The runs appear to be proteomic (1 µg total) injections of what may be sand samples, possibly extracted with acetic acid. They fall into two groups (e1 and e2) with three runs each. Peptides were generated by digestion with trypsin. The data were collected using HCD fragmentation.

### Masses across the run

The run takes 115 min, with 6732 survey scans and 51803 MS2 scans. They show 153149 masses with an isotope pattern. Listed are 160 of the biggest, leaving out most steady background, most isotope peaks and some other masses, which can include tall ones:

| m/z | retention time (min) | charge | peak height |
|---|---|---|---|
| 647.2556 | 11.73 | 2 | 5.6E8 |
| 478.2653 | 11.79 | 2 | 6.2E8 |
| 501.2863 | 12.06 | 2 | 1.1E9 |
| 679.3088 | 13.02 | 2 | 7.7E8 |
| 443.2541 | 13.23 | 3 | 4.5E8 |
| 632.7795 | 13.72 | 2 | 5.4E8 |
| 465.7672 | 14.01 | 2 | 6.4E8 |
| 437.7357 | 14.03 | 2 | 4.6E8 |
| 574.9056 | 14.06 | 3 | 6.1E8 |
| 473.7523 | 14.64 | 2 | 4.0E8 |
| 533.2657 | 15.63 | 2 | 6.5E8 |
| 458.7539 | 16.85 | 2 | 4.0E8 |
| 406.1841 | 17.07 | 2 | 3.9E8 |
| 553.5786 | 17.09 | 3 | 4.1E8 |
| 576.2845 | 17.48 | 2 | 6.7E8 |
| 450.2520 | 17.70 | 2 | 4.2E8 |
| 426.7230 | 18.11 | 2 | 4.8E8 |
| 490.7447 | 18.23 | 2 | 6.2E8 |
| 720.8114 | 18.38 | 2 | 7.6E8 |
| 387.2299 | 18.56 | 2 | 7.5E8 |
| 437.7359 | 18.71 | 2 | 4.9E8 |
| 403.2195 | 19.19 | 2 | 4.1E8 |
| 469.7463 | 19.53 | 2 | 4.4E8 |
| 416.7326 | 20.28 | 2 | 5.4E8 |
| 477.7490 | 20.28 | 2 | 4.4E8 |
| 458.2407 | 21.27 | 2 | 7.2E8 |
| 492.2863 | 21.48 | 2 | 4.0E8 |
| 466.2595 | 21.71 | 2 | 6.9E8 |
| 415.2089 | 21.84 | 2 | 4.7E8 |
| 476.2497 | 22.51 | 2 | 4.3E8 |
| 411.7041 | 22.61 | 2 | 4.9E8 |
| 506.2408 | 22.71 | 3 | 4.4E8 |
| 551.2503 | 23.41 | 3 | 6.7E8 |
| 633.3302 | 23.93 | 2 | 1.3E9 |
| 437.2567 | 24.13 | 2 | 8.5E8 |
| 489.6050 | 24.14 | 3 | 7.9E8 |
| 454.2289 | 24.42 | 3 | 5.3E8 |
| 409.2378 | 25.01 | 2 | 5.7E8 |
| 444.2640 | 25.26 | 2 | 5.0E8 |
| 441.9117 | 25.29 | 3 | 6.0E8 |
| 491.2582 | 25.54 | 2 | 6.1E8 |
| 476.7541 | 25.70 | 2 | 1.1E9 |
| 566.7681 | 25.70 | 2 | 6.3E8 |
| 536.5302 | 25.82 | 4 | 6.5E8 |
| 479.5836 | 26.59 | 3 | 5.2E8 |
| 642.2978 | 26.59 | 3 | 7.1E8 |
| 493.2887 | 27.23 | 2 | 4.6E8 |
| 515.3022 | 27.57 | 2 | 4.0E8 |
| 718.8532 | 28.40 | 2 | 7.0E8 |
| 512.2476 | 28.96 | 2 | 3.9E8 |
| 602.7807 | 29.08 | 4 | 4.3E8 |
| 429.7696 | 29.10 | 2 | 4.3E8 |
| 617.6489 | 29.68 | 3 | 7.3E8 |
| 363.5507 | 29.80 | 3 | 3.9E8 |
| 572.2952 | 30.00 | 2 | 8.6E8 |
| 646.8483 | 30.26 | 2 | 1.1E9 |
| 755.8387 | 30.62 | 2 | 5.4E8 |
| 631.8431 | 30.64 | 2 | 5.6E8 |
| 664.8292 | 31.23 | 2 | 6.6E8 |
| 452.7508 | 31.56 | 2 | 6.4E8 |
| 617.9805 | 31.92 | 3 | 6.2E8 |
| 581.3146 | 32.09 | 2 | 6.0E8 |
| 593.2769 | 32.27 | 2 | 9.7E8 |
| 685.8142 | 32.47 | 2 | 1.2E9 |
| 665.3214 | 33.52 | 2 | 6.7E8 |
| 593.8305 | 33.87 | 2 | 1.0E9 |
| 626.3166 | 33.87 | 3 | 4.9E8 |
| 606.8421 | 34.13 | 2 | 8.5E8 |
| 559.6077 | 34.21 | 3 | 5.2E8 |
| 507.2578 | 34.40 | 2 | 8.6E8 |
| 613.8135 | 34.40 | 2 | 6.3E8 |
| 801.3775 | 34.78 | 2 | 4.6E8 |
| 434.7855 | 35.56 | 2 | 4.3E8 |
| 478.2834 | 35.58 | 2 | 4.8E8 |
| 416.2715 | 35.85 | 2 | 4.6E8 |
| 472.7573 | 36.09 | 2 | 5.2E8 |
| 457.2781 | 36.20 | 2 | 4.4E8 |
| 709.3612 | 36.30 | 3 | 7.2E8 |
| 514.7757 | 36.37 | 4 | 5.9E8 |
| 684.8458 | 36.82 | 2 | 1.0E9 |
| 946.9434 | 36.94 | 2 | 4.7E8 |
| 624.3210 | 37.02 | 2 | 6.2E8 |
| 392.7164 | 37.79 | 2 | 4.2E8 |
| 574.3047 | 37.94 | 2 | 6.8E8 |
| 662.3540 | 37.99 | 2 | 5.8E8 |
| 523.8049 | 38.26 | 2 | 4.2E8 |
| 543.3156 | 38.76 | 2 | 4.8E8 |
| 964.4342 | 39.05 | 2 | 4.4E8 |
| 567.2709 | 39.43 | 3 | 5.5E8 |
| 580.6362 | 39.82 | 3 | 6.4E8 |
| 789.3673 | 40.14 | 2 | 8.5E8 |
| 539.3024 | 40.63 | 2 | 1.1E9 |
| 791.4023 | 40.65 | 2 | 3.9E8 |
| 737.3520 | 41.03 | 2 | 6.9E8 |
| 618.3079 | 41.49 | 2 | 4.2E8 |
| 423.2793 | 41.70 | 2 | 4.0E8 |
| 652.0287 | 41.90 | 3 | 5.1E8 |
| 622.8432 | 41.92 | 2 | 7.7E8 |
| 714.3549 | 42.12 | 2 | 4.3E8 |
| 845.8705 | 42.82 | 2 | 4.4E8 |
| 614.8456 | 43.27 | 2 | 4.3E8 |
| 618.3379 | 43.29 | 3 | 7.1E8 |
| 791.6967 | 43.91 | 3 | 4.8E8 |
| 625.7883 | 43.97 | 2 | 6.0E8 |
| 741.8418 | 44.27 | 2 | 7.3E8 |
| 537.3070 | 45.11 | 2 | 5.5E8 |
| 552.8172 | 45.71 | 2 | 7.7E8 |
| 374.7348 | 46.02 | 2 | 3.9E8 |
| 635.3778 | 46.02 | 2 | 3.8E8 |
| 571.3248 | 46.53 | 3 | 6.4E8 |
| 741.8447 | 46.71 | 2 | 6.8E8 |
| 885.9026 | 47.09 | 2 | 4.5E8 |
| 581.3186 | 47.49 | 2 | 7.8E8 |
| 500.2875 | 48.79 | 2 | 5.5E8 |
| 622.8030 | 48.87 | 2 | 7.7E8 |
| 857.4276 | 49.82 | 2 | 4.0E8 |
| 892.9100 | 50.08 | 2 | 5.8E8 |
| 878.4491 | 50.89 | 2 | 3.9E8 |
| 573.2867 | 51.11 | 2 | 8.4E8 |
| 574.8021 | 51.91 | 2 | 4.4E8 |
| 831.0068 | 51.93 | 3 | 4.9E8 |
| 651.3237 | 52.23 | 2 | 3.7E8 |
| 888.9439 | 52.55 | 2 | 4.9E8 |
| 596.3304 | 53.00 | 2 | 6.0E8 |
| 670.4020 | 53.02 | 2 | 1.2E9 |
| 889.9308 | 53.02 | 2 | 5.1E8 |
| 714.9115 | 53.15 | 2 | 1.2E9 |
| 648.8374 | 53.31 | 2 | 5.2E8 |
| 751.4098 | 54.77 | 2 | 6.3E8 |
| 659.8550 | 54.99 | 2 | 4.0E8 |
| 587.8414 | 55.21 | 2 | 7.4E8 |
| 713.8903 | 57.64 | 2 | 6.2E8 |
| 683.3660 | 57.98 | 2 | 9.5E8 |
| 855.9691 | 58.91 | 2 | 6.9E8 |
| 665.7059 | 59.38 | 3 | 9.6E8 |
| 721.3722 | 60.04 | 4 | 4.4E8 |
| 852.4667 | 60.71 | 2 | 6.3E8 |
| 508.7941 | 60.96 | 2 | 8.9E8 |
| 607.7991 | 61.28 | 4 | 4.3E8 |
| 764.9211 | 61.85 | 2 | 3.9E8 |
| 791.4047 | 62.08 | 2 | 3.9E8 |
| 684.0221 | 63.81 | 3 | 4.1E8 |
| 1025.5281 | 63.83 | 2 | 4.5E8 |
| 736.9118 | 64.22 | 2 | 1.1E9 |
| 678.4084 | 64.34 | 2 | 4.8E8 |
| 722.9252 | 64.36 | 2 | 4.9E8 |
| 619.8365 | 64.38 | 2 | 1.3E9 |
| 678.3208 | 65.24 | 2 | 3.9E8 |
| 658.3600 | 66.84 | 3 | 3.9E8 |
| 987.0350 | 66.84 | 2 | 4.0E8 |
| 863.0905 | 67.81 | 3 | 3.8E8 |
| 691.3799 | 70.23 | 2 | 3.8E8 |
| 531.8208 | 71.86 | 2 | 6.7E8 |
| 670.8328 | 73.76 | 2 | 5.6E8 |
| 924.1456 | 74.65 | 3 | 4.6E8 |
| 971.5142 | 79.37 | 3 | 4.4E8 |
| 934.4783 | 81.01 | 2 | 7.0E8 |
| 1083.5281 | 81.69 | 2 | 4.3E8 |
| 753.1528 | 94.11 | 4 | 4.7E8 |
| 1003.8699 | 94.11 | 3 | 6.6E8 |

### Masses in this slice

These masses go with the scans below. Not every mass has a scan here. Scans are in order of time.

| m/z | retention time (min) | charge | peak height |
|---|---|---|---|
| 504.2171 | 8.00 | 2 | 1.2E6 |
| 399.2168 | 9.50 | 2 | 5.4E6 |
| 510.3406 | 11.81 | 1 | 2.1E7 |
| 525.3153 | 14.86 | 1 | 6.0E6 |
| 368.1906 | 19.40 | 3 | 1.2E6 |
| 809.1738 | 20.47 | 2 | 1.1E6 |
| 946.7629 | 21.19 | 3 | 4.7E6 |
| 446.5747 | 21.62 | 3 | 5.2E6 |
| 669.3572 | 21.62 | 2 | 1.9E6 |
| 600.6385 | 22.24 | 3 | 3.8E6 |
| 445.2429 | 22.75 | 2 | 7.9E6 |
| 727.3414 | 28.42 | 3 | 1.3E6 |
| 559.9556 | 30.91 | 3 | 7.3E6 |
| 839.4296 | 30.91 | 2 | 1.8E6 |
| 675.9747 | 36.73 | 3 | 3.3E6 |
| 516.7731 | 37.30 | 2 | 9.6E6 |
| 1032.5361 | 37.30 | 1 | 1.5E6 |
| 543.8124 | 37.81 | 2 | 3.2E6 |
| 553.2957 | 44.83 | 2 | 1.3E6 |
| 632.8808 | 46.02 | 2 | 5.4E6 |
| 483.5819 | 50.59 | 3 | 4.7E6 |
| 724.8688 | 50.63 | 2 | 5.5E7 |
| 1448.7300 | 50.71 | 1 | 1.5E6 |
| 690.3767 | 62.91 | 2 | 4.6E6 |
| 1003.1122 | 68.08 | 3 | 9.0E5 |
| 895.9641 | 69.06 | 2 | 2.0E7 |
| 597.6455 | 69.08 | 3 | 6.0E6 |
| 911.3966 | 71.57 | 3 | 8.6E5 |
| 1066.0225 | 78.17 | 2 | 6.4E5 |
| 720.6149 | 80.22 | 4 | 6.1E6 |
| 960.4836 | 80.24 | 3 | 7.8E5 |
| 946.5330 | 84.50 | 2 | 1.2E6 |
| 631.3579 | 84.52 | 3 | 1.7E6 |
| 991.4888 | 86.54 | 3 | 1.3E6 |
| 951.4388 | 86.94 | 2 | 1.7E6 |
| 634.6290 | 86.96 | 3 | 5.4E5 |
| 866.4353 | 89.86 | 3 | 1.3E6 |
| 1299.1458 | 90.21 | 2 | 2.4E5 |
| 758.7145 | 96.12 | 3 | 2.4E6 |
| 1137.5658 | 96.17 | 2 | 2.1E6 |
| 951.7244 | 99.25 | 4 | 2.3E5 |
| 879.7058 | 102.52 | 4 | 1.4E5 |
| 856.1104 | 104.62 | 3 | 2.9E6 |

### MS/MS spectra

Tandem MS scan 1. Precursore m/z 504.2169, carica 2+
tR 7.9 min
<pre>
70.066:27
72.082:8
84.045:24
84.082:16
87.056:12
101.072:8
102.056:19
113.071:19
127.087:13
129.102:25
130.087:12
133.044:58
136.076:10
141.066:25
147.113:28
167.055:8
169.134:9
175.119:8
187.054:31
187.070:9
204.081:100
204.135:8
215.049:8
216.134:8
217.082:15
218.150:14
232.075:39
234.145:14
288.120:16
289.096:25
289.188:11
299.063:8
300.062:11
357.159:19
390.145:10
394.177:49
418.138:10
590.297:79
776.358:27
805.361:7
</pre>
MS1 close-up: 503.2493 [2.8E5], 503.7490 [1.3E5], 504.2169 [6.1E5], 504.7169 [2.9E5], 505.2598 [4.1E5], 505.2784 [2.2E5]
Proposed peptide: C[+57.0215]AGEPVC[+57.0215]SK
Confidence in the match: near certain, 99%
What each peak is:
a2: 204.08
y5: 590.30
a1: 133.04
y3: 394.18
b2: 232.08
y1: 147.11
immonium P: 70.07
y7: 776.36
b3: 289.10
y1-H2O: 129.10
immonium E-H2O: 84.05
immonium E: 102.06
PVC[+57.0215] internal: 357.16
immonium K-NH3: 84.08
y2: 234.15
y1-NH3: 130.09
b4: 418.14
a4: 390.15
GE internal: 187.07
y2-H2O: 216.13
immonium V: 72.08

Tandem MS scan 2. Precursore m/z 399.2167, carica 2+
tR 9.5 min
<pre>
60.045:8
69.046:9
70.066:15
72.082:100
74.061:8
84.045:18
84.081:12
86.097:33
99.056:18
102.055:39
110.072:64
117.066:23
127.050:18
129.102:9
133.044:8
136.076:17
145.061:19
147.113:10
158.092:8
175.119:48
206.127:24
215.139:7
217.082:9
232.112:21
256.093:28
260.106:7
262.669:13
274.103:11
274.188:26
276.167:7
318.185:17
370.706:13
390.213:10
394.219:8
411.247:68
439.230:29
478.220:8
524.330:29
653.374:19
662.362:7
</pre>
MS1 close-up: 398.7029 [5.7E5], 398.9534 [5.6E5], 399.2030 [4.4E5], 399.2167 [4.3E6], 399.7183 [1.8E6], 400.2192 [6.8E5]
Proposed peptide: GSEIHVR
Confidence in the match: near certain, 99%
What each peak is:
immonium V: 72.08
y3: 411.25
immonium H: 110.07
y1: 175.12
immonium E: 102.06
immonium L/I: 86.10
y4: 524.33
b3-H2O: 256.09
y2: 274.19
a2: 117.07
b2: 145.06
y5: 653.37
immonium E-H2O: 84.05
b2-H2O: 127.05
y5-H2O^2: 318.19
y6^2: 370.71
y4^2: 262.67
b3: 274.10
p-H2O^2: 390.21
SE internal: 217.08
y3-NH3: 394.22
y1-NH3: 158.09
immonium S: 60.05

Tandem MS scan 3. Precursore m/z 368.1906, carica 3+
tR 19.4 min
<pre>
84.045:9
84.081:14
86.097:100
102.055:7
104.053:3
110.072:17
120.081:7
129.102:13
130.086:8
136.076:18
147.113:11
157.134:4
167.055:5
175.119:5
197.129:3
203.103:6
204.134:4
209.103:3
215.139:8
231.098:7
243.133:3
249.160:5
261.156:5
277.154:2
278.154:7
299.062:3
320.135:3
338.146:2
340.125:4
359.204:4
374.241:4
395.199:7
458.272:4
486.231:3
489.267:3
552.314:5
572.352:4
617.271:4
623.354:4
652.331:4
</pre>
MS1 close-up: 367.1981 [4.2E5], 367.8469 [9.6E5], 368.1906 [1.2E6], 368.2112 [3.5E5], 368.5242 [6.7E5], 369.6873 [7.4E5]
Proposed peptide: IEAHYDIGGK
Confidence in the match: near certain, 99%
What each peak is:
immonium L/I: 86.10
immonium Y: 136.08
immonium H: 110.07
immonium K-NH3: 84.08
y1-H2O: 129.10
y1: 147.11
immonium E-H2O: 84.05
y1-NH3: 130.09
a2: 215.14
immonium E: 102.06
y7^2: 395.20
y3: 261.16
y4: 374.24
y6: 652.33
y2: 204.13
AH internal: 209.10
y9-H2O^2: 486.23
EAH-H2O internal: 320.14
b2: 243.13
y5: 489.27
EAH internal: 338.15

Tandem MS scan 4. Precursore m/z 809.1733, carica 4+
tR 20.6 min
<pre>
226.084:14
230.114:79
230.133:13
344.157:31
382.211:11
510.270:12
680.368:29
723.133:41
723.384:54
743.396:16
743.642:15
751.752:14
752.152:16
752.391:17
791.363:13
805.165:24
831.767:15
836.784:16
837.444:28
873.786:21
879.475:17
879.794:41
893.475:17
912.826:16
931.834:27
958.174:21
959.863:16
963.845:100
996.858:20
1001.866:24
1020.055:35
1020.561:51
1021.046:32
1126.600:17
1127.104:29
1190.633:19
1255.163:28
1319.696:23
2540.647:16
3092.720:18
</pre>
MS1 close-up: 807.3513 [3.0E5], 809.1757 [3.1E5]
Proposed peptide: TQNPGVQQQN[+0.9840]VPRPPQQQQQQRPAPTGPK
Confidence in the match: toss-up, 45%
Could also be: TQNPGVQQQNVPRPPQQQQQQRPAPTGPK with an M+1 precursor - long shot, 20%; TQNPGVQQQ[+0.9840]NVPRPPQQQQQQRPAPTGPK - long shot, 10%; TQNPGVQQ[+0.9840]QNVPRPPQQQQQQRPAPTGPK - long shot, 10%; other - long shot, 15%
What each peak is, taking the likeliest candidate:
b2: 230.11
y13-H2O^2: 723.38
y18^2 isotope: 1020.56
y23^3: 879.79
y18^2: 1020.06
b3: 344.16
y20^2: 1127.10
y18^3: 680.37
y22^2: 1255.16
y25^3: 931.83
y11-NH3: 1190.63
y16^2: 893.48
y24^3: 912.83
PGVQQ internal: 510.27
PGVQ internal: 382.21

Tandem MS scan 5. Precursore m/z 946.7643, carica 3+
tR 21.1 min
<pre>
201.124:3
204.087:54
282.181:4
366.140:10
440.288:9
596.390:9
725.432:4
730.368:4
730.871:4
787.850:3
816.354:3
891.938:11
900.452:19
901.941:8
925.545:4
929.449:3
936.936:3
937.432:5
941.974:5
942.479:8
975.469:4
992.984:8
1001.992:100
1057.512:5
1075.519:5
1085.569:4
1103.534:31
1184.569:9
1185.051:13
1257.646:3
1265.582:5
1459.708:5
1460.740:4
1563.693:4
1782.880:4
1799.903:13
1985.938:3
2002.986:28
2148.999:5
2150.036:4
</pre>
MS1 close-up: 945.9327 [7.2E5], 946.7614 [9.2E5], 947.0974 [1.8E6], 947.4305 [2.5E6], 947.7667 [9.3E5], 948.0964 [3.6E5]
Proposed peptide: VTVEDGNC[+57.0215]TVERPPVK with an N-glycan of about 1038 Da, composition not settled
Confidence in the match: very likely, 90%
What each peak is:
Y1^2: 1001.99
oxonium HexNAc: 204.09
Y2^2: 1103.53
Y1: 2002.99
Y0^2: 900.45
Y0: 1799.90
oxonium HexHexNAc: 366.14
Y3^2: 1184.57
y5: 596.39
y4: 440.29
Y4^2: 1265.58
y6: 725.43
y8: 925.55
b3-H2O: 282.18
b2: 201.12

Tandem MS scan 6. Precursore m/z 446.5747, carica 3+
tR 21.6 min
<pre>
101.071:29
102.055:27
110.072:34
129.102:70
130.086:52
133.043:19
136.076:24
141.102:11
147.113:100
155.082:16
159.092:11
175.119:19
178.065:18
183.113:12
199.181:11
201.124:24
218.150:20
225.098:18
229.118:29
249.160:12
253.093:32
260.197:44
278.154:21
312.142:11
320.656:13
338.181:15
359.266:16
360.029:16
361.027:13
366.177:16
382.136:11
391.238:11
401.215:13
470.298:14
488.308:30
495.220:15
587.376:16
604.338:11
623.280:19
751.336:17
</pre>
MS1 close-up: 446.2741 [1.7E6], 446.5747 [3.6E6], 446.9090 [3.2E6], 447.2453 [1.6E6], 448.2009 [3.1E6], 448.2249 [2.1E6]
Proposed peptide: LDHEQQVEVLK
Confidence in the match: near certain, 99%
What each peak is:
y1: 147.11
y1-H2O: 129.10
y1-NH3: 130.09
y2: 260.20
immonium H: 110.07
DH internal: 253.09
y4: 488.31
immonium Q: 101.07
b2: 229.12
immonium E: 102.06
a2: 201.12
b5: 623.28
DH-CO internal: 225.10
b6: 751.34
y5: 587.38
y3: 359.27
b3: 366.18
b4: 495.22
a3: 338.18
y4-H2O: 470.30
b5^2: 312.14
DHE internal: 382.14

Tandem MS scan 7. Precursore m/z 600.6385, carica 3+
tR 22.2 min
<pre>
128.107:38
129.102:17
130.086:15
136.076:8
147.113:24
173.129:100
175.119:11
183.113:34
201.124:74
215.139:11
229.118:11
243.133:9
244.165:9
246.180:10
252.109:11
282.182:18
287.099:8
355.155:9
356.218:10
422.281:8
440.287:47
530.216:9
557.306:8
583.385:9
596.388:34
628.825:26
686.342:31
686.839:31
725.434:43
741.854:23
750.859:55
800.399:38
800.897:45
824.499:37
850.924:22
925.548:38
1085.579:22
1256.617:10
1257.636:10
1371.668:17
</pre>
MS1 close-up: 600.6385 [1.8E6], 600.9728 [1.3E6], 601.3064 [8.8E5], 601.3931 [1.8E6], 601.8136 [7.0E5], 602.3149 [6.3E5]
Proposed peptide: VTVEDGNC[+57.0215]TVERPPVK
Confidence in the match: near certain, 99%
What each peak is:
a2: 173.13
b2: 201.12
y13^2: 750.86
y4: 440.29
y14^2 isotope: 800.90
y6: 725.43
y14^2: 800.40
y8: 925.55
y7: 824.50
y5: 596.39
b2-H2O: 183.11
y12^2 isotope: 686.84
y12^2: 686.34
y11^2: 628.83
y1: 147.11
y13-H2O^2: 741.85
y9: 1085.58
y15^2: 850.92
b3-H2O: 282.18
y12: 1371.67
y1-H2O: 129.10
y1-NH3: 130.09
VE internal: 229.12
y2: 246.18
DGN internal: 287.10

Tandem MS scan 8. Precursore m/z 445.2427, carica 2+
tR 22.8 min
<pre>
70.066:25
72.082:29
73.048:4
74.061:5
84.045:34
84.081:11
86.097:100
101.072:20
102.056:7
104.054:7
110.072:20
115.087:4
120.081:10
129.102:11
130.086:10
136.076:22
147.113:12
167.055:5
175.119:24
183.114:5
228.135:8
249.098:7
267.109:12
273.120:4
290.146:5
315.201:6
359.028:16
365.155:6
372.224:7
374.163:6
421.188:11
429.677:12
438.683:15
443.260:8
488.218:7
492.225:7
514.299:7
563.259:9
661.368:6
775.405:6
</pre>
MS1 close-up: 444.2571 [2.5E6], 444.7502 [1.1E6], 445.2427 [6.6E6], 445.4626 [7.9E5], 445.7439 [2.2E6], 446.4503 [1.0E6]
Proposed peptide: unknown

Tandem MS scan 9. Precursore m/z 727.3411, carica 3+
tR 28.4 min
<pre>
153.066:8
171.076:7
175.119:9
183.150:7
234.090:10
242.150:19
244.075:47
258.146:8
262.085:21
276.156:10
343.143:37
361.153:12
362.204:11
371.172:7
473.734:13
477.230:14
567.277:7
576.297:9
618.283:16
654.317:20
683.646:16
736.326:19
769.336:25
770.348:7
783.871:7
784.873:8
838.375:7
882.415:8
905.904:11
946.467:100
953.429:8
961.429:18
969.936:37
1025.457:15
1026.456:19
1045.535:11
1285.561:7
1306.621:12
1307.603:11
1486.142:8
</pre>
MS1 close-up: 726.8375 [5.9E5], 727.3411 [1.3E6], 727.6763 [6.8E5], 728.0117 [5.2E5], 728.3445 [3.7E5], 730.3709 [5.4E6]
Proposed peptide: LQQEDRPSAEGSIDSSGFEK
Confidence in the match: very likely, 90%
What each peak is:
y18^2: 969.94
y7: 769.34
y6: 654.32
y10: 1026.46
b2: 242.15
y18-NH3^2: 961.43
y19-NH3^2: 1025.46
y17^2: 905.90
y2: 276.16
y2-H2O: 258.15
y8: 882.42
y5: 567.28
y15^2: 783.87

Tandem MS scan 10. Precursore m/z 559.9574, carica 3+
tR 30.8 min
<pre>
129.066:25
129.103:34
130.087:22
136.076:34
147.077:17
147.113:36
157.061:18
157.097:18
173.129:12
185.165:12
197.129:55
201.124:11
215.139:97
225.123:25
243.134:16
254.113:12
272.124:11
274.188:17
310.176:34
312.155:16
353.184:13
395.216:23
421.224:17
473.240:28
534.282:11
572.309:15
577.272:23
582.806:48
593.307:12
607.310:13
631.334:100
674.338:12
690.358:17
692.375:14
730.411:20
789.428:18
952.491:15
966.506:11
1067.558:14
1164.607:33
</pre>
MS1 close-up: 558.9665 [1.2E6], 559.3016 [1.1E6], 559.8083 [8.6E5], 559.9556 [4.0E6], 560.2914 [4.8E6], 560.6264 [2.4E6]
Proposed peptide: ELSSPPTGSHIVYYK
Confidence in the match: near certain, 99%
What each peak is:
y11^2: 631.33
a2: 215.14
y10^2: 582.81
y1: 147.11
y2: 310.18
immonium Y: 136.08
y1-H2O: 129.10
y10: 1164.61
y3: 473.24
b2-H2O: 225.12
PPTGSH internal: 577.27
y1-NH3: 130.09
y2-NH3^2: 147.08
b3-H2O: 312.16
b2: 243.13
y4: 572.31
y9: 1067.56
PPTG internal: 353.18
LS-CO internal: 173.13
SSP-H2O internal: 254.11
PTGSHI internal: 593.31
y8: 966.51
SSP internal: 272.12
LS internal: 201.12
y9^2: 534.28

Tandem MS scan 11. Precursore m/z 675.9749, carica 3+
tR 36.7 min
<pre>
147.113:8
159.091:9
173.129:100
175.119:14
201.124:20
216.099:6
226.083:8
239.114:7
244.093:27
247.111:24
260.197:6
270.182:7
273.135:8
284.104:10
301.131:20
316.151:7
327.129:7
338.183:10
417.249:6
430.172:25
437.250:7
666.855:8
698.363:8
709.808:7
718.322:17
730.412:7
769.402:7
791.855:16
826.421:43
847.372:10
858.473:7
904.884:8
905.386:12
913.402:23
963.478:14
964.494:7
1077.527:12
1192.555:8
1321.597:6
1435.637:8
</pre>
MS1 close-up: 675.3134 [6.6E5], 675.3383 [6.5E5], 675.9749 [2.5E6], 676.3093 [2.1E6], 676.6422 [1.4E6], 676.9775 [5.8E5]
Proposed peptide: TVDQFNEDNHGANFVYR
Confidence in the match: near certain, 99%
What each peak is:
a2: 173.13
y7: 826.42
DQ internal: 244.09
y15^2: 913.40
b2: 201.12
y12^2: 718.32
y13^2: 791.86
y8: 963.48
y1: 175.12
y15-NH3^2 isotope: 905.39
y9: 1077.53
y14-NH3^2: 847.37
y2: 338.18
y12: 1435.64
y10: 1192.56
y5: 698.36
y15-NH3^2: 904.88
y6: 769.40
b3: 316.15
y12-NH3^2: 709.81
y3: 437.25
y11: 1321.60
DQ-CO internal: 216.10

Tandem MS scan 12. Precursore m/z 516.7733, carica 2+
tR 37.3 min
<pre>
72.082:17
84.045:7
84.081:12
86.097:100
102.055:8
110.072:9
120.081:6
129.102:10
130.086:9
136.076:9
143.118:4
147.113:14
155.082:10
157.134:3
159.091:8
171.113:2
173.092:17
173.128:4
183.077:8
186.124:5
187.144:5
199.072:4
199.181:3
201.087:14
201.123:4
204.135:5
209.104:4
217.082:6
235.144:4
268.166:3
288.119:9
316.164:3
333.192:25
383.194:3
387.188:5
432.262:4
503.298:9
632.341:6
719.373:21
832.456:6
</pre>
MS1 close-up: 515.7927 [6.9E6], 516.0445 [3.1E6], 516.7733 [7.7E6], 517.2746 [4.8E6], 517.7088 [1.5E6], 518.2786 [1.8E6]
Proposed peptide: EALSEAVWK
Confidence in the match: near certain, 99%
What each peak is:
immonium L/I: 86.10
y2: 333.19
y6: 719.37
a2: 173.09
immonium V: 72.08
y1: 147.11
b2: 201.09
immonium K-NH3: 84.08
y1-H2O: 129.10
y4: 503.30
SEA internal: 288.12
y1-NH3: 130.09
a1: 102.06
immonium W: 159.09
b2-H2O: 183.08
immonium E-H2O: 84.05
y5: 632.34
SE internal: 217.08
y7: 832.46
SEAV internal: 387.19
LS-CO internal: 173.13
AV-CO internal: 143.12
LS internal: 201.12
SE-H2O internal: 199.07
y3: 432.26
b4-H2O: 383.19
y2-NH3: 316.16
AV internal: 171.11

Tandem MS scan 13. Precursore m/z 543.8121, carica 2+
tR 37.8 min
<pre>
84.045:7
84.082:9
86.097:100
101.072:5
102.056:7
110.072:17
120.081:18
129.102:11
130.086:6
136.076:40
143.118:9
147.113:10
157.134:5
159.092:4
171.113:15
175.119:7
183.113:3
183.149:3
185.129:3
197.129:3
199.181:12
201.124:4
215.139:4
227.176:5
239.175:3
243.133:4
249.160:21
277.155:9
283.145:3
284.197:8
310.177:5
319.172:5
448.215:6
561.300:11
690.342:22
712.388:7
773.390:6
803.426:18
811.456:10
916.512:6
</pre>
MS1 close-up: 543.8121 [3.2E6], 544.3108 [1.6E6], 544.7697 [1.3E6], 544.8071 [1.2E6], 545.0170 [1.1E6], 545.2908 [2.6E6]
Proposed peptide: VAIIEIESGR
Confidence in the match: near certain, 99%
What each peak is:
immonium L/I: 86.10
y6: 690.34
y7: 803.43
b2: 171.11
II-CO internal: 199.18
y5: 561.30
a2: 143.12
b3: 284.20
immonium E-H2O: 84.05
y1: 175.12
immonium E: 102.06
y8: 916.51
y4: 448.22
AI-CO internal: 157.13
y3: 319.17
II internal: 227.18
IE internal: 243.13
IE-CO internal: 215.14
AI internal: 185.13

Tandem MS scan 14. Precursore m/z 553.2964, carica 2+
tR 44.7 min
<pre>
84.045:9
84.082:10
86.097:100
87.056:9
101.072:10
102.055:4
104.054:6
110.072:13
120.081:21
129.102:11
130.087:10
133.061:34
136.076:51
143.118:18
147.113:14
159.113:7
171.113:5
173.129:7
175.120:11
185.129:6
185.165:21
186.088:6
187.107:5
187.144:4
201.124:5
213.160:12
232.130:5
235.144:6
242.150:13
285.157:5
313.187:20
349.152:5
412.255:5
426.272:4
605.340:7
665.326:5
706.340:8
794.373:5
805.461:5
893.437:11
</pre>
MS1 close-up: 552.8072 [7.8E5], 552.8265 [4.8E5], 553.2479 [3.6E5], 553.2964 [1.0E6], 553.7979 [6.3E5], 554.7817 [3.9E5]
Proposed peptide: LVVEDVEFR
Confidence in the match: very likely, 90%
What each peak is:
immonium L/I: 86.10
immonium F: 120.08
a2: 185.17
b2: 213.16
y7: 893.44
y1: 175.12
immonium E-H2O: 84.05
y6: 794.37
y5: 665.33
immonium E: 102.06

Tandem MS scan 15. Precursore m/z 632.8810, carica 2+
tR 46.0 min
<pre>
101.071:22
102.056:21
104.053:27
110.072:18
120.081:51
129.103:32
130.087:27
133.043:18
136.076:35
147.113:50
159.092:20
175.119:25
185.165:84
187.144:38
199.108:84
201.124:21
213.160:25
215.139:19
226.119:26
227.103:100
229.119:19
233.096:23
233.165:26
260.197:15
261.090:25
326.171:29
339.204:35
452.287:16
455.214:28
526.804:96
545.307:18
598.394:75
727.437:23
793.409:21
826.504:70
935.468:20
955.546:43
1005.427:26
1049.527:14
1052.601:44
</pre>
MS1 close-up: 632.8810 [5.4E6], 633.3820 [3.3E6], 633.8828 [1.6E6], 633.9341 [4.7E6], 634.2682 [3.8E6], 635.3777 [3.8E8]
Proposed peptide: VLPEVEPQLIK
Confidence in the match: near certain, 99%
What each peak is:
y9^2: 526.80
a2: 185.17
y5: 598.39
y7: 826.50
y1: 147.11
y9: 1052.60
y8: 955.55
PQL internal: 339.20
y1-H2O: 129.10
PEV internal: 326.17
PEVE internal: 455.21
y1-NH3: 130.09
b2: 213.16
y6: 727.44
immonium Q: 101.07
immonium E: 102.06
PQLI internal: 452.29
y2: 260.20

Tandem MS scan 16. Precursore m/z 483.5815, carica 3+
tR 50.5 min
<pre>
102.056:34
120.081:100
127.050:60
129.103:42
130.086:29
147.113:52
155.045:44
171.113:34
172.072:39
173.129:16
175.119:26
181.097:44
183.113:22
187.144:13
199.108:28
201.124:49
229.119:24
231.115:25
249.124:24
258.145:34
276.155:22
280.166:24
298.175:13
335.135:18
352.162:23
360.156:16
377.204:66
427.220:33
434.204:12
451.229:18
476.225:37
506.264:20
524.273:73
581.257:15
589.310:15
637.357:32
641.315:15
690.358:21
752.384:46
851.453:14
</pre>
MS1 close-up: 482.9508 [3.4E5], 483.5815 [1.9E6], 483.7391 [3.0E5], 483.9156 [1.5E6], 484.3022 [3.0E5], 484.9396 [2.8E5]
Proposed peptide: GNPTVEVDLFTEK
Confidence in the match: near certain, 99%
What each peak is:
immonium F: 120.08
y4: 524.27
y3: 377.20
y1: 147.11
TV internal: 201.12
y6: 752.38
PT-H2O internal: 181.10
b2-NH3: 155.05
y1-H2O: 129.10
b2: 172.07
PT-CO internal: 171.11
immonium E: 102.06
y2-H2O: 258.15
PTVE internal: 427.22
y5: 637.36
y1-NH3: 130.09
PT internal: 199.11
FT-H2O internal: 231.12
PTV-H2O internal: 280.17
FT internal: 249.12
VE internal: 229.12
b4-H2O: 352.16
y2: 276.16
TV-H2O internal: 183.11
y4-H2O: 506.26
b5-H2O: 451.23
TV-CO internal: 173.13
PTVEVD internal: 641.32
b6-NH3: 581.26
y7: 851.45
PTV internal: 298.18

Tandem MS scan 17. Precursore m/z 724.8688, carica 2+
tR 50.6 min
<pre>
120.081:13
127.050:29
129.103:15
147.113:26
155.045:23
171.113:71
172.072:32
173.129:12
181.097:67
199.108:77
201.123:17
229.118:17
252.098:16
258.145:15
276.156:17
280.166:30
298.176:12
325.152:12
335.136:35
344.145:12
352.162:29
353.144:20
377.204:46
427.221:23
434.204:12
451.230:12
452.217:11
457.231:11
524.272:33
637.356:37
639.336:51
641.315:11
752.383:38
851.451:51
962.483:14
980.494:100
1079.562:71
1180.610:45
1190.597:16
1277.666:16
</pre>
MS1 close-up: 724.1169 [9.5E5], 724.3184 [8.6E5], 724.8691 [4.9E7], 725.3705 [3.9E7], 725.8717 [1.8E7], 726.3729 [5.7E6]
The same neutral mass as scan 16, in a different charge state and at about the same time. Recurring here: scan 16's b2, y1, y2, y3, y4, y5, y6 and y7.
Proposed peptide: GNPTVEVDLFTEK
Confidence in the match: near certain, 99%
What each peak is:
y8: 980.49
PT internal: 199.11
PT-CO internal: 171.11
y9: 1079.56
PT-H2O internal: 181.10
y11^2: 639.34
y7: 851.45
y3: 377.20
y10: 1180.61
y6: 752.38
y5: 637.36
y4: 524.27
b2: 172.07
PTV-H2O internal: 280.17
b4-H2O: 352.16
y1: 147.11
PTVE internal: 427.22
b2-NH3: 155.05
b4-NH3: 353.14
TV internal: 201.12
VE internal: 229.12
y2: 276.16
y11: 1277.67
b3-NH3: 252.10
y2-H2O: 258.15
y1-H2O: 129.10
y8-H2O: 962.48
immonium F: 120.08
TV-CO internal: 173.13
PTV internal: 298.18
EVD internal: 344.15
b5-H2O: 451.23
PTVEVD internal: 641.32
EVDL internal: 457.23
b5-NH3: 452.22

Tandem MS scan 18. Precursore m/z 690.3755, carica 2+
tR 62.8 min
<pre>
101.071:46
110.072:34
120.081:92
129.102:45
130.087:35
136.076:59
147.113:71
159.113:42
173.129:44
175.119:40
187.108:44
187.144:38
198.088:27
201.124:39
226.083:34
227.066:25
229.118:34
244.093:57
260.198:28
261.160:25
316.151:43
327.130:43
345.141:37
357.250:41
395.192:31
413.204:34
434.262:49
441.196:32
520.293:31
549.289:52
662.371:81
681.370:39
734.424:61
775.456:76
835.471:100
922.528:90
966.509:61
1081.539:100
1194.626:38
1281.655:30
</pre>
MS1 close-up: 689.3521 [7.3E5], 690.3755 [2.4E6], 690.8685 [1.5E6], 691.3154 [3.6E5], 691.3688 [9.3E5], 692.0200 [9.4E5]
Proposed peptide: QDTLFLIDSSLK
Confidence in the match: near certain, 99%
What each peak is:
immonium F: 120.08
y8: 922.53
y6: 662.37
y7: 775.46
y1: 147.11
b2: 244.09
y5: 549.29
y4: 434.26
a1: 101.07
y1-H2O: 129.10
SL-CO internal: 173.13
IDS internal: 316.15
b3-H2O: 327.13
SL internal: 201.12
p-H2O^2: 681.37
b3: 345.14
y1-NH3: 130.09
b2-H2O: 226.08
ID internal: 229.12
b4-NH3: 441.20
y2: 260.20
b2-NH3: 227.07
LF internal: 261.16

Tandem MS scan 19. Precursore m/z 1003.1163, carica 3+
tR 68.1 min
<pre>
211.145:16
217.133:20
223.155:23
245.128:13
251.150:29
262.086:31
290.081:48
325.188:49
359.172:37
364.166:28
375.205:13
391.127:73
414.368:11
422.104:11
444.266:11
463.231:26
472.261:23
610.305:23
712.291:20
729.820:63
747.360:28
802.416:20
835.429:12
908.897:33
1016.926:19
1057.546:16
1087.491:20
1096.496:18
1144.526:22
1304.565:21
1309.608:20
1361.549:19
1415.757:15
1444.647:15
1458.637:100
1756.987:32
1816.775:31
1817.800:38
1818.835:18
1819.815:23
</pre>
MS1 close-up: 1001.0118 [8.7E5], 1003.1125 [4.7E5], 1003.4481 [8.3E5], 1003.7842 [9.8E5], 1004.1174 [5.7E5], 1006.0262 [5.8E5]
Proposed peptide: C[+57.0215]ETPLNFLSEPFNPGC[+57.0215]GPNEHFVGC[+57.0215]K
Confidence in the match: near certain, 99%
What each peak is:
y13: 1458.64
b3: 391.13
y13^2: 729.82
PLN internal: 325.19
b2: 290.08
PFN internal: 359.17
y16^2: 908.90
y16: 1816.78
a2: 262.09
y6: 747.36
y3: 364.17
y4: 463.23
y5: 610.31
y10: 1144.53
y11: 1304.57
y9: 1087.49
PF-CO internal: 217.13
y12: 1361.55
y18^2: 1016.93
PL internal: 211.15
LNF internal: 375.21
PF internal: 245.13

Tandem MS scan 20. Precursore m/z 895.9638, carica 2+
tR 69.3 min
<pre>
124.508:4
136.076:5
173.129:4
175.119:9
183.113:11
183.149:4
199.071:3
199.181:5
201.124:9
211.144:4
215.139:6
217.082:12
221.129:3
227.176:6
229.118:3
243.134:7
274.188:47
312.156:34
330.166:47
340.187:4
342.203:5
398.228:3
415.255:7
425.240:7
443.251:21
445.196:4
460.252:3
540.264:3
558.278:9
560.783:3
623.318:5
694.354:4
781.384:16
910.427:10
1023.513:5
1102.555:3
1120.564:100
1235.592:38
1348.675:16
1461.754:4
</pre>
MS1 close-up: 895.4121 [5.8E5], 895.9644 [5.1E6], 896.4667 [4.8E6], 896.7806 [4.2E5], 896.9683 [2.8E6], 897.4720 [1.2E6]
Proposed peptide: ISELLDPLESAYADVR
Confidence in the match: near certain, 99%
What each peak is:
y10: 1120.56
y2: 274.19
b3: 330.17
y11: 1235.59
b3-H2O: 312.16
b4: 443.25
y12: 1348.68
y7: 781.38
SE internal: 217.08
b2-H2O: 183.11
y8: 910.43
b2: 201.12
y1: 175.12
a4: 415.26
b4-H2O: 425.24
EL internal: 243.13
LL internal: 227.18
EL-CO internal: 215.14
LLD internal: 342.20
y9: 1023.51
immonium Y: 136.08
LL-CO internal: 199.18
y5: 623.32
PL internal: 211.14
y6: 694.35
PL-CO internal: 183.15
PLE internal: 340.19
y13: 1461.75
a2: 173.13
SE-H2O internal: 199.07
LD internal: 229.12
y10^2: 560.78
y4: 460.25
y10-H2O: 1102.56

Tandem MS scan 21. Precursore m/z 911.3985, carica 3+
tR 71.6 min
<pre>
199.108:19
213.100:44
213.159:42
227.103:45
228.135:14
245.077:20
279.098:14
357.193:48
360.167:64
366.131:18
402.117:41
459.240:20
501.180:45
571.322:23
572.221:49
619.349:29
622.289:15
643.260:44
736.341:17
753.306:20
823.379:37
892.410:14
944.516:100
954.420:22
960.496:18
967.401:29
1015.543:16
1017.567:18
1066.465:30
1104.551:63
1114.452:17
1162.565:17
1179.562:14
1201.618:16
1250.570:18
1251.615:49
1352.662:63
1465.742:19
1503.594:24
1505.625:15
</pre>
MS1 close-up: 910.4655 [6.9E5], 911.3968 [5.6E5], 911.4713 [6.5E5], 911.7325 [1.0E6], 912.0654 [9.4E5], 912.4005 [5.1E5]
Proposed peptide: LVISDYYSNSSPEYC[+57.0215]MSNYVFGH
Confidence in the match: very likely, 90%
What each peak is:
y3: 360.17
y2: 213.10
b2: 213.16
y7: 823.38
y12: 1503.59
y8: 954.42
y4: 459.24
SDY internal: 366.13
y6: 736.34
y9: 1114.45
y5: 622.29

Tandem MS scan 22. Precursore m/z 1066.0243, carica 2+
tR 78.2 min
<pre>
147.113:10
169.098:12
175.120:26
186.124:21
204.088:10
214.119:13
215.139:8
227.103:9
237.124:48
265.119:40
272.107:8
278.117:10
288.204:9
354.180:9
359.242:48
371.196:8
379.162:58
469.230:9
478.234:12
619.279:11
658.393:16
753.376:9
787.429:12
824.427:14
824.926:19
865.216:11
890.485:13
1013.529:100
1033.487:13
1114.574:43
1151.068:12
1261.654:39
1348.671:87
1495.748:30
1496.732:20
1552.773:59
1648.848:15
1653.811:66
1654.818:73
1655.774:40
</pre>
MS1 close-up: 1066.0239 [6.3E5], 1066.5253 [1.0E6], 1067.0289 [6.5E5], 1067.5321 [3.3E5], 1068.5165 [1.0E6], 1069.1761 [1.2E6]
Proposed peptide: TYNVTGFSFTPEEIADAIR
Confidence in the match: near certain, 99%
What each peak is:
y9: 1013.53
y12: 1348.67
y15 isotope: 1654.82
y15: 1653.81
y14: 1552.77
b3: 379.16
y3: 359.24
a2: 237.12
y10: 1114.57
b2: 265.12
y11: 1261.65
y13: 1495.75
y1: 175.12
NV-CO internal: 186.12
y6: 658.39
NV internal: 214.12
y7: 787.43
b4: 478.23
b6-NH3: 619.28
YN internal: 278.12
PEEI internal: 469.23
PE internal: 227.10
y2: 288.20
IADA internal: 371.20

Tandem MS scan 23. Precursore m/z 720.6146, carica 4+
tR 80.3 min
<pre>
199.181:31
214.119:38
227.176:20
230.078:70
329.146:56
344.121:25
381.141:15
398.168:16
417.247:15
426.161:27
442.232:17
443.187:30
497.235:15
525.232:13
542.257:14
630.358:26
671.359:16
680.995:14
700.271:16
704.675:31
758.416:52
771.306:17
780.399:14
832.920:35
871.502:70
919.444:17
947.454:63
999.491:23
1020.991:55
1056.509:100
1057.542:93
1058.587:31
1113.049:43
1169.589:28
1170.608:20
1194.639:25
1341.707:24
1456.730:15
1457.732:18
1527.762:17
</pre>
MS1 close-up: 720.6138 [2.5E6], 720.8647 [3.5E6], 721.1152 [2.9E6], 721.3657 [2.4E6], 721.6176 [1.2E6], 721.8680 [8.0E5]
Proposed peptide: VNDNVLIAFGGDHADFHWLQNVIER
Confidence in the match: near certain, 99%
What each peak is:
y18^2: 1056.51
y7: 871.50
ND internal: 230.08
y16^2: 947.45
b3: 329.15
y17^2: 1020.99
y6: 758.42
y19^2: 1113.05
b2: 214.12
y13^2: 832.92
LI-CO internal: 199.18
y18^3: 704.68
b4: 443.19
y20^2: 1169.59
b4-NH3: 426.16
y5: 630.36
y9: 1194.64
NDN internal: 344.12
y10: 1341.71
LI internal: 227.18
y11 isotope: 1457.73
y12: 1527.76
DNVL internal: 442.23
y10^2: 671.36
y3: 417.25
y11: 1456.73
y17^3: 681.00
b5: 542.26
b5-NH3: 525.23

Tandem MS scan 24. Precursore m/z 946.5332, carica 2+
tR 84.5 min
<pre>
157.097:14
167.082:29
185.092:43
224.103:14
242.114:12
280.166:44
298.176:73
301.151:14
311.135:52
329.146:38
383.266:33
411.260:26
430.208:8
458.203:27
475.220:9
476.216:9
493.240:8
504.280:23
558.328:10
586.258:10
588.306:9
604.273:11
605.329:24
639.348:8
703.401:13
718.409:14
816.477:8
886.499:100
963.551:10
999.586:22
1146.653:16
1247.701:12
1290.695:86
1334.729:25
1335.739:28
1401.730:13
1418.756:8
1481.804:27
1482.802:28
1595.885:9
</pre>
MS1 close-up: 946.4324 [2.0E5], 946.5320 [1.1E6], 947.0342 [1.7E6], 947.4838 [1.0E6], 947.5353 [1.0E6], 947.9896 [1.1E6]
Proposed peptide: PSLIFSTFLPALTGAQTK
Confidence in the match: near certain, 99%
What each peak is:
y9: 886.50
b3: 298.18
b3-H2O: 280.17
b2: 185.09
a4: 383.27
b2-H2O: 167.08
y13 isotope: 1335.74
y14 isotope: 1482.80
y14: 1481.80
b4: 411.26
y13: 1334.73
y6: 605.33
y5: 504.28
y10: 999.59
y11: 1146.65
a2: 157.10
AQT internal: 301.15
y7: 718.41
y12: 1247.70
b5: 558.33

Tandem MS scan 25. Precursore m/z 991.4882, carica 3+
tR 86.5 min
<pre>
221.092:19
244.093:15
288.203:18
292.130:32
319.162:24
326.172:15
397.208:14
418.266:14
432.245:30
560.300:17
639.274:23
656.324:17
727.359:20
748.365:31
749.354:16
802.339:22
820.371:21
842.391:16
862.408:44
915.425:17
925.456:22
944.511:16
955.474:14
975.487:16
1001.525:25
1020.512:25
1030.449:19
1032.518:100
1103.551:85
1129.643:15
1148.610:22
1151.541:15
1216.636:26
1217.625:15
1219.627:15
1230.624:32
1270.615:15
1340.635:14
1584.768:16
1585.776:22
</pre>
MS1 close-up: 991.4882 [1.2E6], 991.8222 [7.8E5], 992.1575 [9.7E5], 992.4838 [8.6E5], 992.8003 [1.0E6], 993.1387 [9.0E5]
Proposed peptide: GYAFAEYLDPTLTDQAIAGLNGMQLGDK
Confidence in the match: near certain, 99%
What each peak is:
y10: 1032.52
y11: 1103.55
y8: 862.41
b3: 292.13
y7: 748.37
y4: 432.25
y12: 1216.64
y20-H2O^2: 1020.51
y3: 319.16
b6: 639.27
b7: 802.34
b2: 221.09
b9: 1030.45
y5: 560.30
PTLTDQ internal: 656.32
b8: 915.43
y9: 975.49
LDP internal: 326.17
DQ internal: 244.09

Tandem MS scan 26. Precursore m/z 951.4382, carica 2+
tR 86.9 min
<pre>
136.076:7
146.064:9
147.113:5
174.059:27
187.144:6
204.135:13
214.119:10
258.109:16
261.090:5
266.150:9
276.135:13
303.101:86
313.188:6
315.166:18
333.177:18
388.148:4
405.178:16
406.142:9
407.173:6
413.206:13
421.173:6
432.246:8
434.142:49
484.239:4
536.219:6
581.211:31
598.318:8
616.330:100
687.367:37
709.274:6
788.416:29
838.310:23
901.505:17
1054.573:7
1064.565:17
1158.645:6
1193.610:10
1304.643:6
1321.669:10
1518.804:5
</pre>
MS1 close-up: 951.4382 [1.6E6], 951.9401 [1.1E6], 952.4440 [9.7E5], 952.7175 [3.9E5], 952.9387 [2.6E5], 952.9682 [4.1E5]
Proposed peptide: [+42.0106]-MEMFQEYLTAPSVEGK
Confidence in the match: near certain, 99%
What each peak is:
y6: 616.33
b2: 303.10
b3: 434.14
y7: 687.37
b4: 581.21
y8: 788.42
b1: 174.06
b6: 838.31
y3-H2O: 315.17
y3: 333.18
y9: 901.51
y10: 1064.57
QE internal: 258.11
FQE internal: 405.18
FQ internal: 276.14
PSVE internal: 413.21
y2: 204.14
y11: 1193.61
y12: 1321.67
a1: 146.06
y6-H2O: 598.32
y4: 432.25
immonium Y: 136.08
QEY internal: 421.17
MFQ internal: 407.17
b5: 709.27
EMFQ internal: 536.22
y12-NH3: 1304.64
y1: 147.11
EM internal: 261.09

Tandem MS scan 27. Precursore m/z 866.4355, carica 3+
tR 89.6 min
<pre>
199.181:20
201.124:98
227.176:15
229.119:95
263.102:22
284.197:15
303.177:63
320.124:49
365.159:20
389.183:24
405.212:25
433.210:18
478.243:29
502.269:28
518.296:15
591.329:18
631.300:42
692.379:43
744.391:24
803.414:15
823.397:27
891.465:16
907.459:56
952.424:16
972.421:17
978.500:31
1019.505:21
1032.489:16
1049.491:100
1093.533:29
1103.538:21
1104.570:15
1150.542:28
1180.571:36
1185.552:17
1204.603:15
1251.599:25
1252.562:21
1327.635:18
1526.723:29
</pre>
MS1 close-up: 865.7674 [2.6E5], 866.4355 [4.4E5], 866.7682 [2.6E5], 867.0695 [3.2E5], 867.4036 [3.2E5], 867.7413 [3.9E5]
Proposed peptide: DLVPGSFIEIFQTTPEYELDQR
Confidence in the match: very likely, 90%
What each peak is:
y8: 1049.49
a2: 201.12
b2: 229.12
y2: 303.18
y12: 1526.72
PGSFI internal: 502.27
y9: 1150.54
y6: 823.40
y10: 1251.60
GSFI internal: 405.21
PGSF internal: 389.18
y7: 952.42

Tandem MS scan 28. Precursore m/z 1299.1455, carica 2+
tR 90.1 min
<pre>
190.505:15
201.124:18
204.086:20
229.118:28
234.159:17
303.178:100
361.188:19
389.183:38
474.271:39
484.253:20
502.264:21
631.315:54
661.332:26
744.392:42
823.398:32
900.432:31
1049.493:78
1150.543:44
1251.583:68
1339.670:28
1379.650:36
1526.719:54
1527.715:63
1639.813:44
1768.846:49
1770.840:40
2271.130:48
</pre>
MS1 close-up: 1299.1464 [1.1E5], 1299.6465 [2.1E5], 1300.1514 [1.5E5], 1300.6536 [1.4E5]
The same neutral mass as scan 27, at another charge. The peaks in common include that scan's b2, y2, y6, y8, y9, y10 and y12.
Proposed peptide: DLVPGSFIEIFQTTPEYELDQR
Confidence in the match: very likely, 90%
What each peak is:
y2: 303.18
y8: 1049.49
y10: 1251.58
y12 isotope: 1527.72
PGSFIE internal: 631.32
y12: 1526.72
y14: 1768.85
y9: 1150.54
y13: 1639.81
PGSF internal: 389.18
y11: 1379.65
y6: 823.40
b2: 229.12
a2: 201.12

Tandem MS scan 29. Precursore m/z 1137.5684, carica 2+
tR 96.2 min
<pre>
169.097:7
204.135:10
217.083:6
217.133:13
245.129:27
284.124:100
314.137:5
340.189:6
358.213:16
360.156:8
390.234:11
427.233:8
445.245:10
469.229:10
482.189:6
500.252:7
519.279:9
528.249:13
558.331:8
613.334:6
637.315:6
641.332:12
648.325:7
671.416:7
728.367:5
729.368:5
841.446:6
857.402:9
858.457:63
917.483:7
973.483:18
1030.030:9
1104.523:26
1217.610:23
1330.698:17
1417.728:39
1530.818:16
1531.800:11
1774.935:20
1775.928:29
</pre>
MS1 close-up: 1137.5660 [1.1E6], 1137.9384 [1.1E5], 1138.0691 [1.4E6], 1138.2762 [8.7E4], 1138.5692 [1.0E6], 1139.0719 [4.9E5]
Proposed peptide: SEPADPFISLLMDPLEESVGK
Confidence in the match: near certain, 99%
What each peak is:
PAD internal: 284.12
y8: 858.46
y13: 1417.73
y16 isotope: 1775.93
PF internal: 245.13
y10: 1104.52
y11: 1217.61
y16: 1774.94
y9: 973.48
y12: 1330.70
PFI internal: 358.21
y14: 1530.82
PF-CO internal: 217.13
PADPF internal: 528.25
PADPFI internal: 641.33
y4: 390.23
PFIS internal: 445.25
PLEE internal: 469.23
y2: 204.14
y5: 519.28
b8: 857.40
PFISL internal: 558.33
DPF internal: 360.16
PA internal: 169.10
y6: 648.33
PFISLL internal: 671.42
PLE internal: 340.19
b2: 217.08
b5-H2O: 482.19
b3: 314.14

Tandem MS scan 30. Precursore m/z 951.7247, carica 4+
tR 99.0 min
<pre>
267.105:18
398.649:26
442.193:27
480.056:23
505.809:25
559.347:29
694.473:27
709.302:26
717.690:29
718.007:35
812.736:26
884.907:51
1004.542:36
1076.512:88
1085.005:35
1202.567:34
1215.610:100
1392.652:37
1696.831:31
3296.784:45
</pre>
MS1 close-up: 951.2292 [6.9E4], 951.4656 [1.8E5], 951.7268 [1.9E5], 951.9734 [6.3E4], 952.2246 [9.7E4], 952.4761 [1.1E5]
Proposed peptide: PPFKPEDGDSAHTFLEWLTYAALPDSDEIAEVIK with an M+2 precursor
Confidence in the match: toss-up, 45%
Could also be: KPPFPEDGDSAHTFLEWLTYAALPDSDEIAEVIK with an M+2 precursor - long shot, 15%; other - toss-up, 40%
What each peak is, taking the likeliest candidate:
y11: 1215.61
b19-NH3^2: 1076.51
b16^2: 884.91
b19^2: 1085.01
y5: 559.35

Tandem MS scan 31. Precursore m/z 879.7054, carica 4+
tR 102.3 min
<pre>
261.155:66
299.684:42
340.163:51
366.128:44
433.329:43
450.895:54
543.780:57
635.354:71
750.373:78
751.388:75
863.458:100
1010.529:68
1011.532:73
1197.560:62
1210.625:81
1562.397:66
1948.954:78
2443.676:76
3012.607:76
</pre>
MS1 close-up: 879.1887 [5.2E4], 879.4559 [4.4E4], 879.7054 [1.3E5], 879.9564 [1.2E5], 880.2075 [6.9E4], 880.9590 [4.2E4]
Proposed peptide: NATAFLVANSVNTSDYPLVAGQASIFLDGAFVNK with an M+1 precursor
Confidence in the match: toss-up, 55%
Could also be: other - toss-up, 45%
What each peak is:
y8: 863.46
y11: 1210.63
y7: 750.37
y9 isotope: 1011.53
y6: 635.35
y9: 1010.53
y2: 261.16
b4-H2O: 340.16
SDY internal: 366.13

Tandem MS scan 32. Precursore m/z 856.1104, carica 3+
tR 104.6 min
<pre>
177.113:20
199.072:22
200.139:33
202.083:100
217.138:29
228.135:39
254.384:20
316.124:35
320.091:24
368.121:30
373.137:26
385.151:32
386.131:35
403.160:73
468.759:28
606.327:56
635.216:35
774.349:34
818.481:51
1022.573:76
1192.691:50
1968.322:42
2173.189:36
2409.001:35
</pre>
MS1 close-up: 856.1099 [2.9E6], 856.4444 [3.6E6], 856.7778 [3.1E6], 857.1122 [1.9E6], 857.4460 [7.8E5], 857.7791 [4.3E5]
Proposed peptide: DGVC[+57.0215]AASLPTTMAVVAGFLVMNTLK
Confidence in the match: toss-up, 60%
Could also be: other - toss-up, 40%
What each peak is:
y9: 1022.57
y5: 606.33
y7: 818.48
y11: 1192.69
VAG internal: 228.14
b8: 774.35

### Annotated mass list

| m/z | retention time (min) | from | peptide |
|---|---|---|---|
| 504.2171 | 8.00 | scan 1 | C[+57.0215]AGEPVC[+57.0215]SK |
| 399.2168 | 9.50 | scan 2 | GSEIHVR |
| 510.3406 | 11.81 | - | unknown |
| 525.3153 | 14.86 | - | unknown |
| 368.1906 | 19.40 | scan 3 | IEAHYDIGGK |
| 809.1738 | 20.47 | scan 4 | TQNPGVQQQN[+0.9840]VPRPPQQQQQQRPAPTGPK (modification uncertain) |
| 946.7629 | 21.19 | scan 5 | VTVEDGNC[+57.0215]TVERPPVK carrying about 1038 Da of N-glycan of unsettled composition |
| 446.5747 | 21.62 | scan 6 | LDHEQQVEVLK |
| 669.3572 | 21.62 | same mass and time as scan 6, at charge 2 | LDHEQQVEVLK |
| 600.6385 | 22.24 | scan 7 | VTVEDGNC[+57.0215]TVERPPVK |
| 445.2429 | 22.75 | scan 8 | unknown |
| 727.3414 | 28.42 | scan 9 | LQQEDRPSAEGSIDSSGFEK |
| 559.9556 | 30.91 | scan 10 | ELSSPPTGSHIVYYK |
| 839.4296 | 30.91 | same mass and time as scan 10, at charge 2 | ELSSPPTGSHIVYYK |
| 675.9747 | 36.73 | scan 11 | TVDQFNEDNHGANFVYR |
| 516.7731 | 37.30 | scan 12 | EALSEAVWK |
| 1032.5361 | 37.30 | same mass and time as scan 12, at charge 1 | EALSEAVWK |
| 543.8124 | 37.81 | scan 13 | VAIIEIESGR |
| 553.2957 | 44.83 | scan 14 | LVVEDVEFR |
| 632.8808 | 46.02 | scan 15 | VLPEVEPQLIK |
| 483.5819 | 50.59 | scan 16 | GNPTVEVDLFTEK |
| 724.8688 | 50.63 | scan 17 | GNPTVEVDLFTEK |
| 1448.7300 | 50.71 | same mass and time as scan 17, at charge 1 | GNPTVEVDLFTEK |
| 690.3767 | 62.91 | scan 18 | QDTLFLIDSSLK |
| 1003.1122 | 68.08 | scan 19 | C[+57.0215]ETPLNFLSEPFNPGC[+57.0215]GPNEHFVGC[+57.0215]K |
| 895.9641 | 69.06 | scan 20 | ISELLDPLESAYADVR |
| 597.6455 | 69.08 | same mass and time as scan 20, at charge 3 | ISELLDPLESAYADVR |
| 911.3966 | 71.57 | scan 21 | LVISDYYSNSSPEYC[+57.0215]MSNYVFGH |
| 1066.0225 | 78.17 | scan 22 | TYNVTGFSFTPEEIADAIR |
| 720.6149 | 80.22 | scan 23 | VNDNVLIAFGGDHADFHWLQNVIER |
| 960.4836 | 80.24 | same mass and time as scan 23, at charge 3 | VNDNVLIAFGGDHADFHWLQNVIER |
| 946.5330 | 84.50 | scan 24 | PSLIFSTFLPALTGAQTK |
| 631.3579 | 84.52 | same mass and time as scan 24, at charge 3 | PSLIFSTFLPALTGAQTK |
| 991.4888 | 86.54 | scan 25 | GYAFAEYLDPTLTDQAIAGLNGMQLGDK |
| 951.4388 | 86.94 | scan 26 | [+42.0106]-MEMFQEYLTAPSVEGK |
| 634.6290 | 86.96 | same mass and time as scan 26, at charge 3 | [+42.0106]-MEMFQEYLTAPSVEGK |
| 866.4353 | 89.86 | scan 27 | DLVPGSFIEIFQTTPEYELDQR |
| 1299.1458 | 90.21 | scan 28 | DLVPGSFIEIFQTTPEYELDQR |
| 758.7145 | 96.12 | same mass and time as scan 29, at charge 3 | SEPADPFISLLMDPLEESVGK |
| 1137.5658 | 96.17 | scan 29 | SEPADPFISLLMDPLEESVGK |
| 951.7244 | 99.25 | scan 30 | PPFKPEDGDSAHTFLEWLTYAALPDSDEIAEVIK with an M+2 precursor (only a guess) |
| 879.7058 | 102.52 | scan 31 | NATAFLVANSVNTSDYPLVAGQASIFLDGAFVNK with an M+1 precursor (uncertain) |
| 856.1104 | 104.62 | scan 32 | DGVC[+57.0215]AASLPTTMAVVAGFLVMNTLK (uncertain) |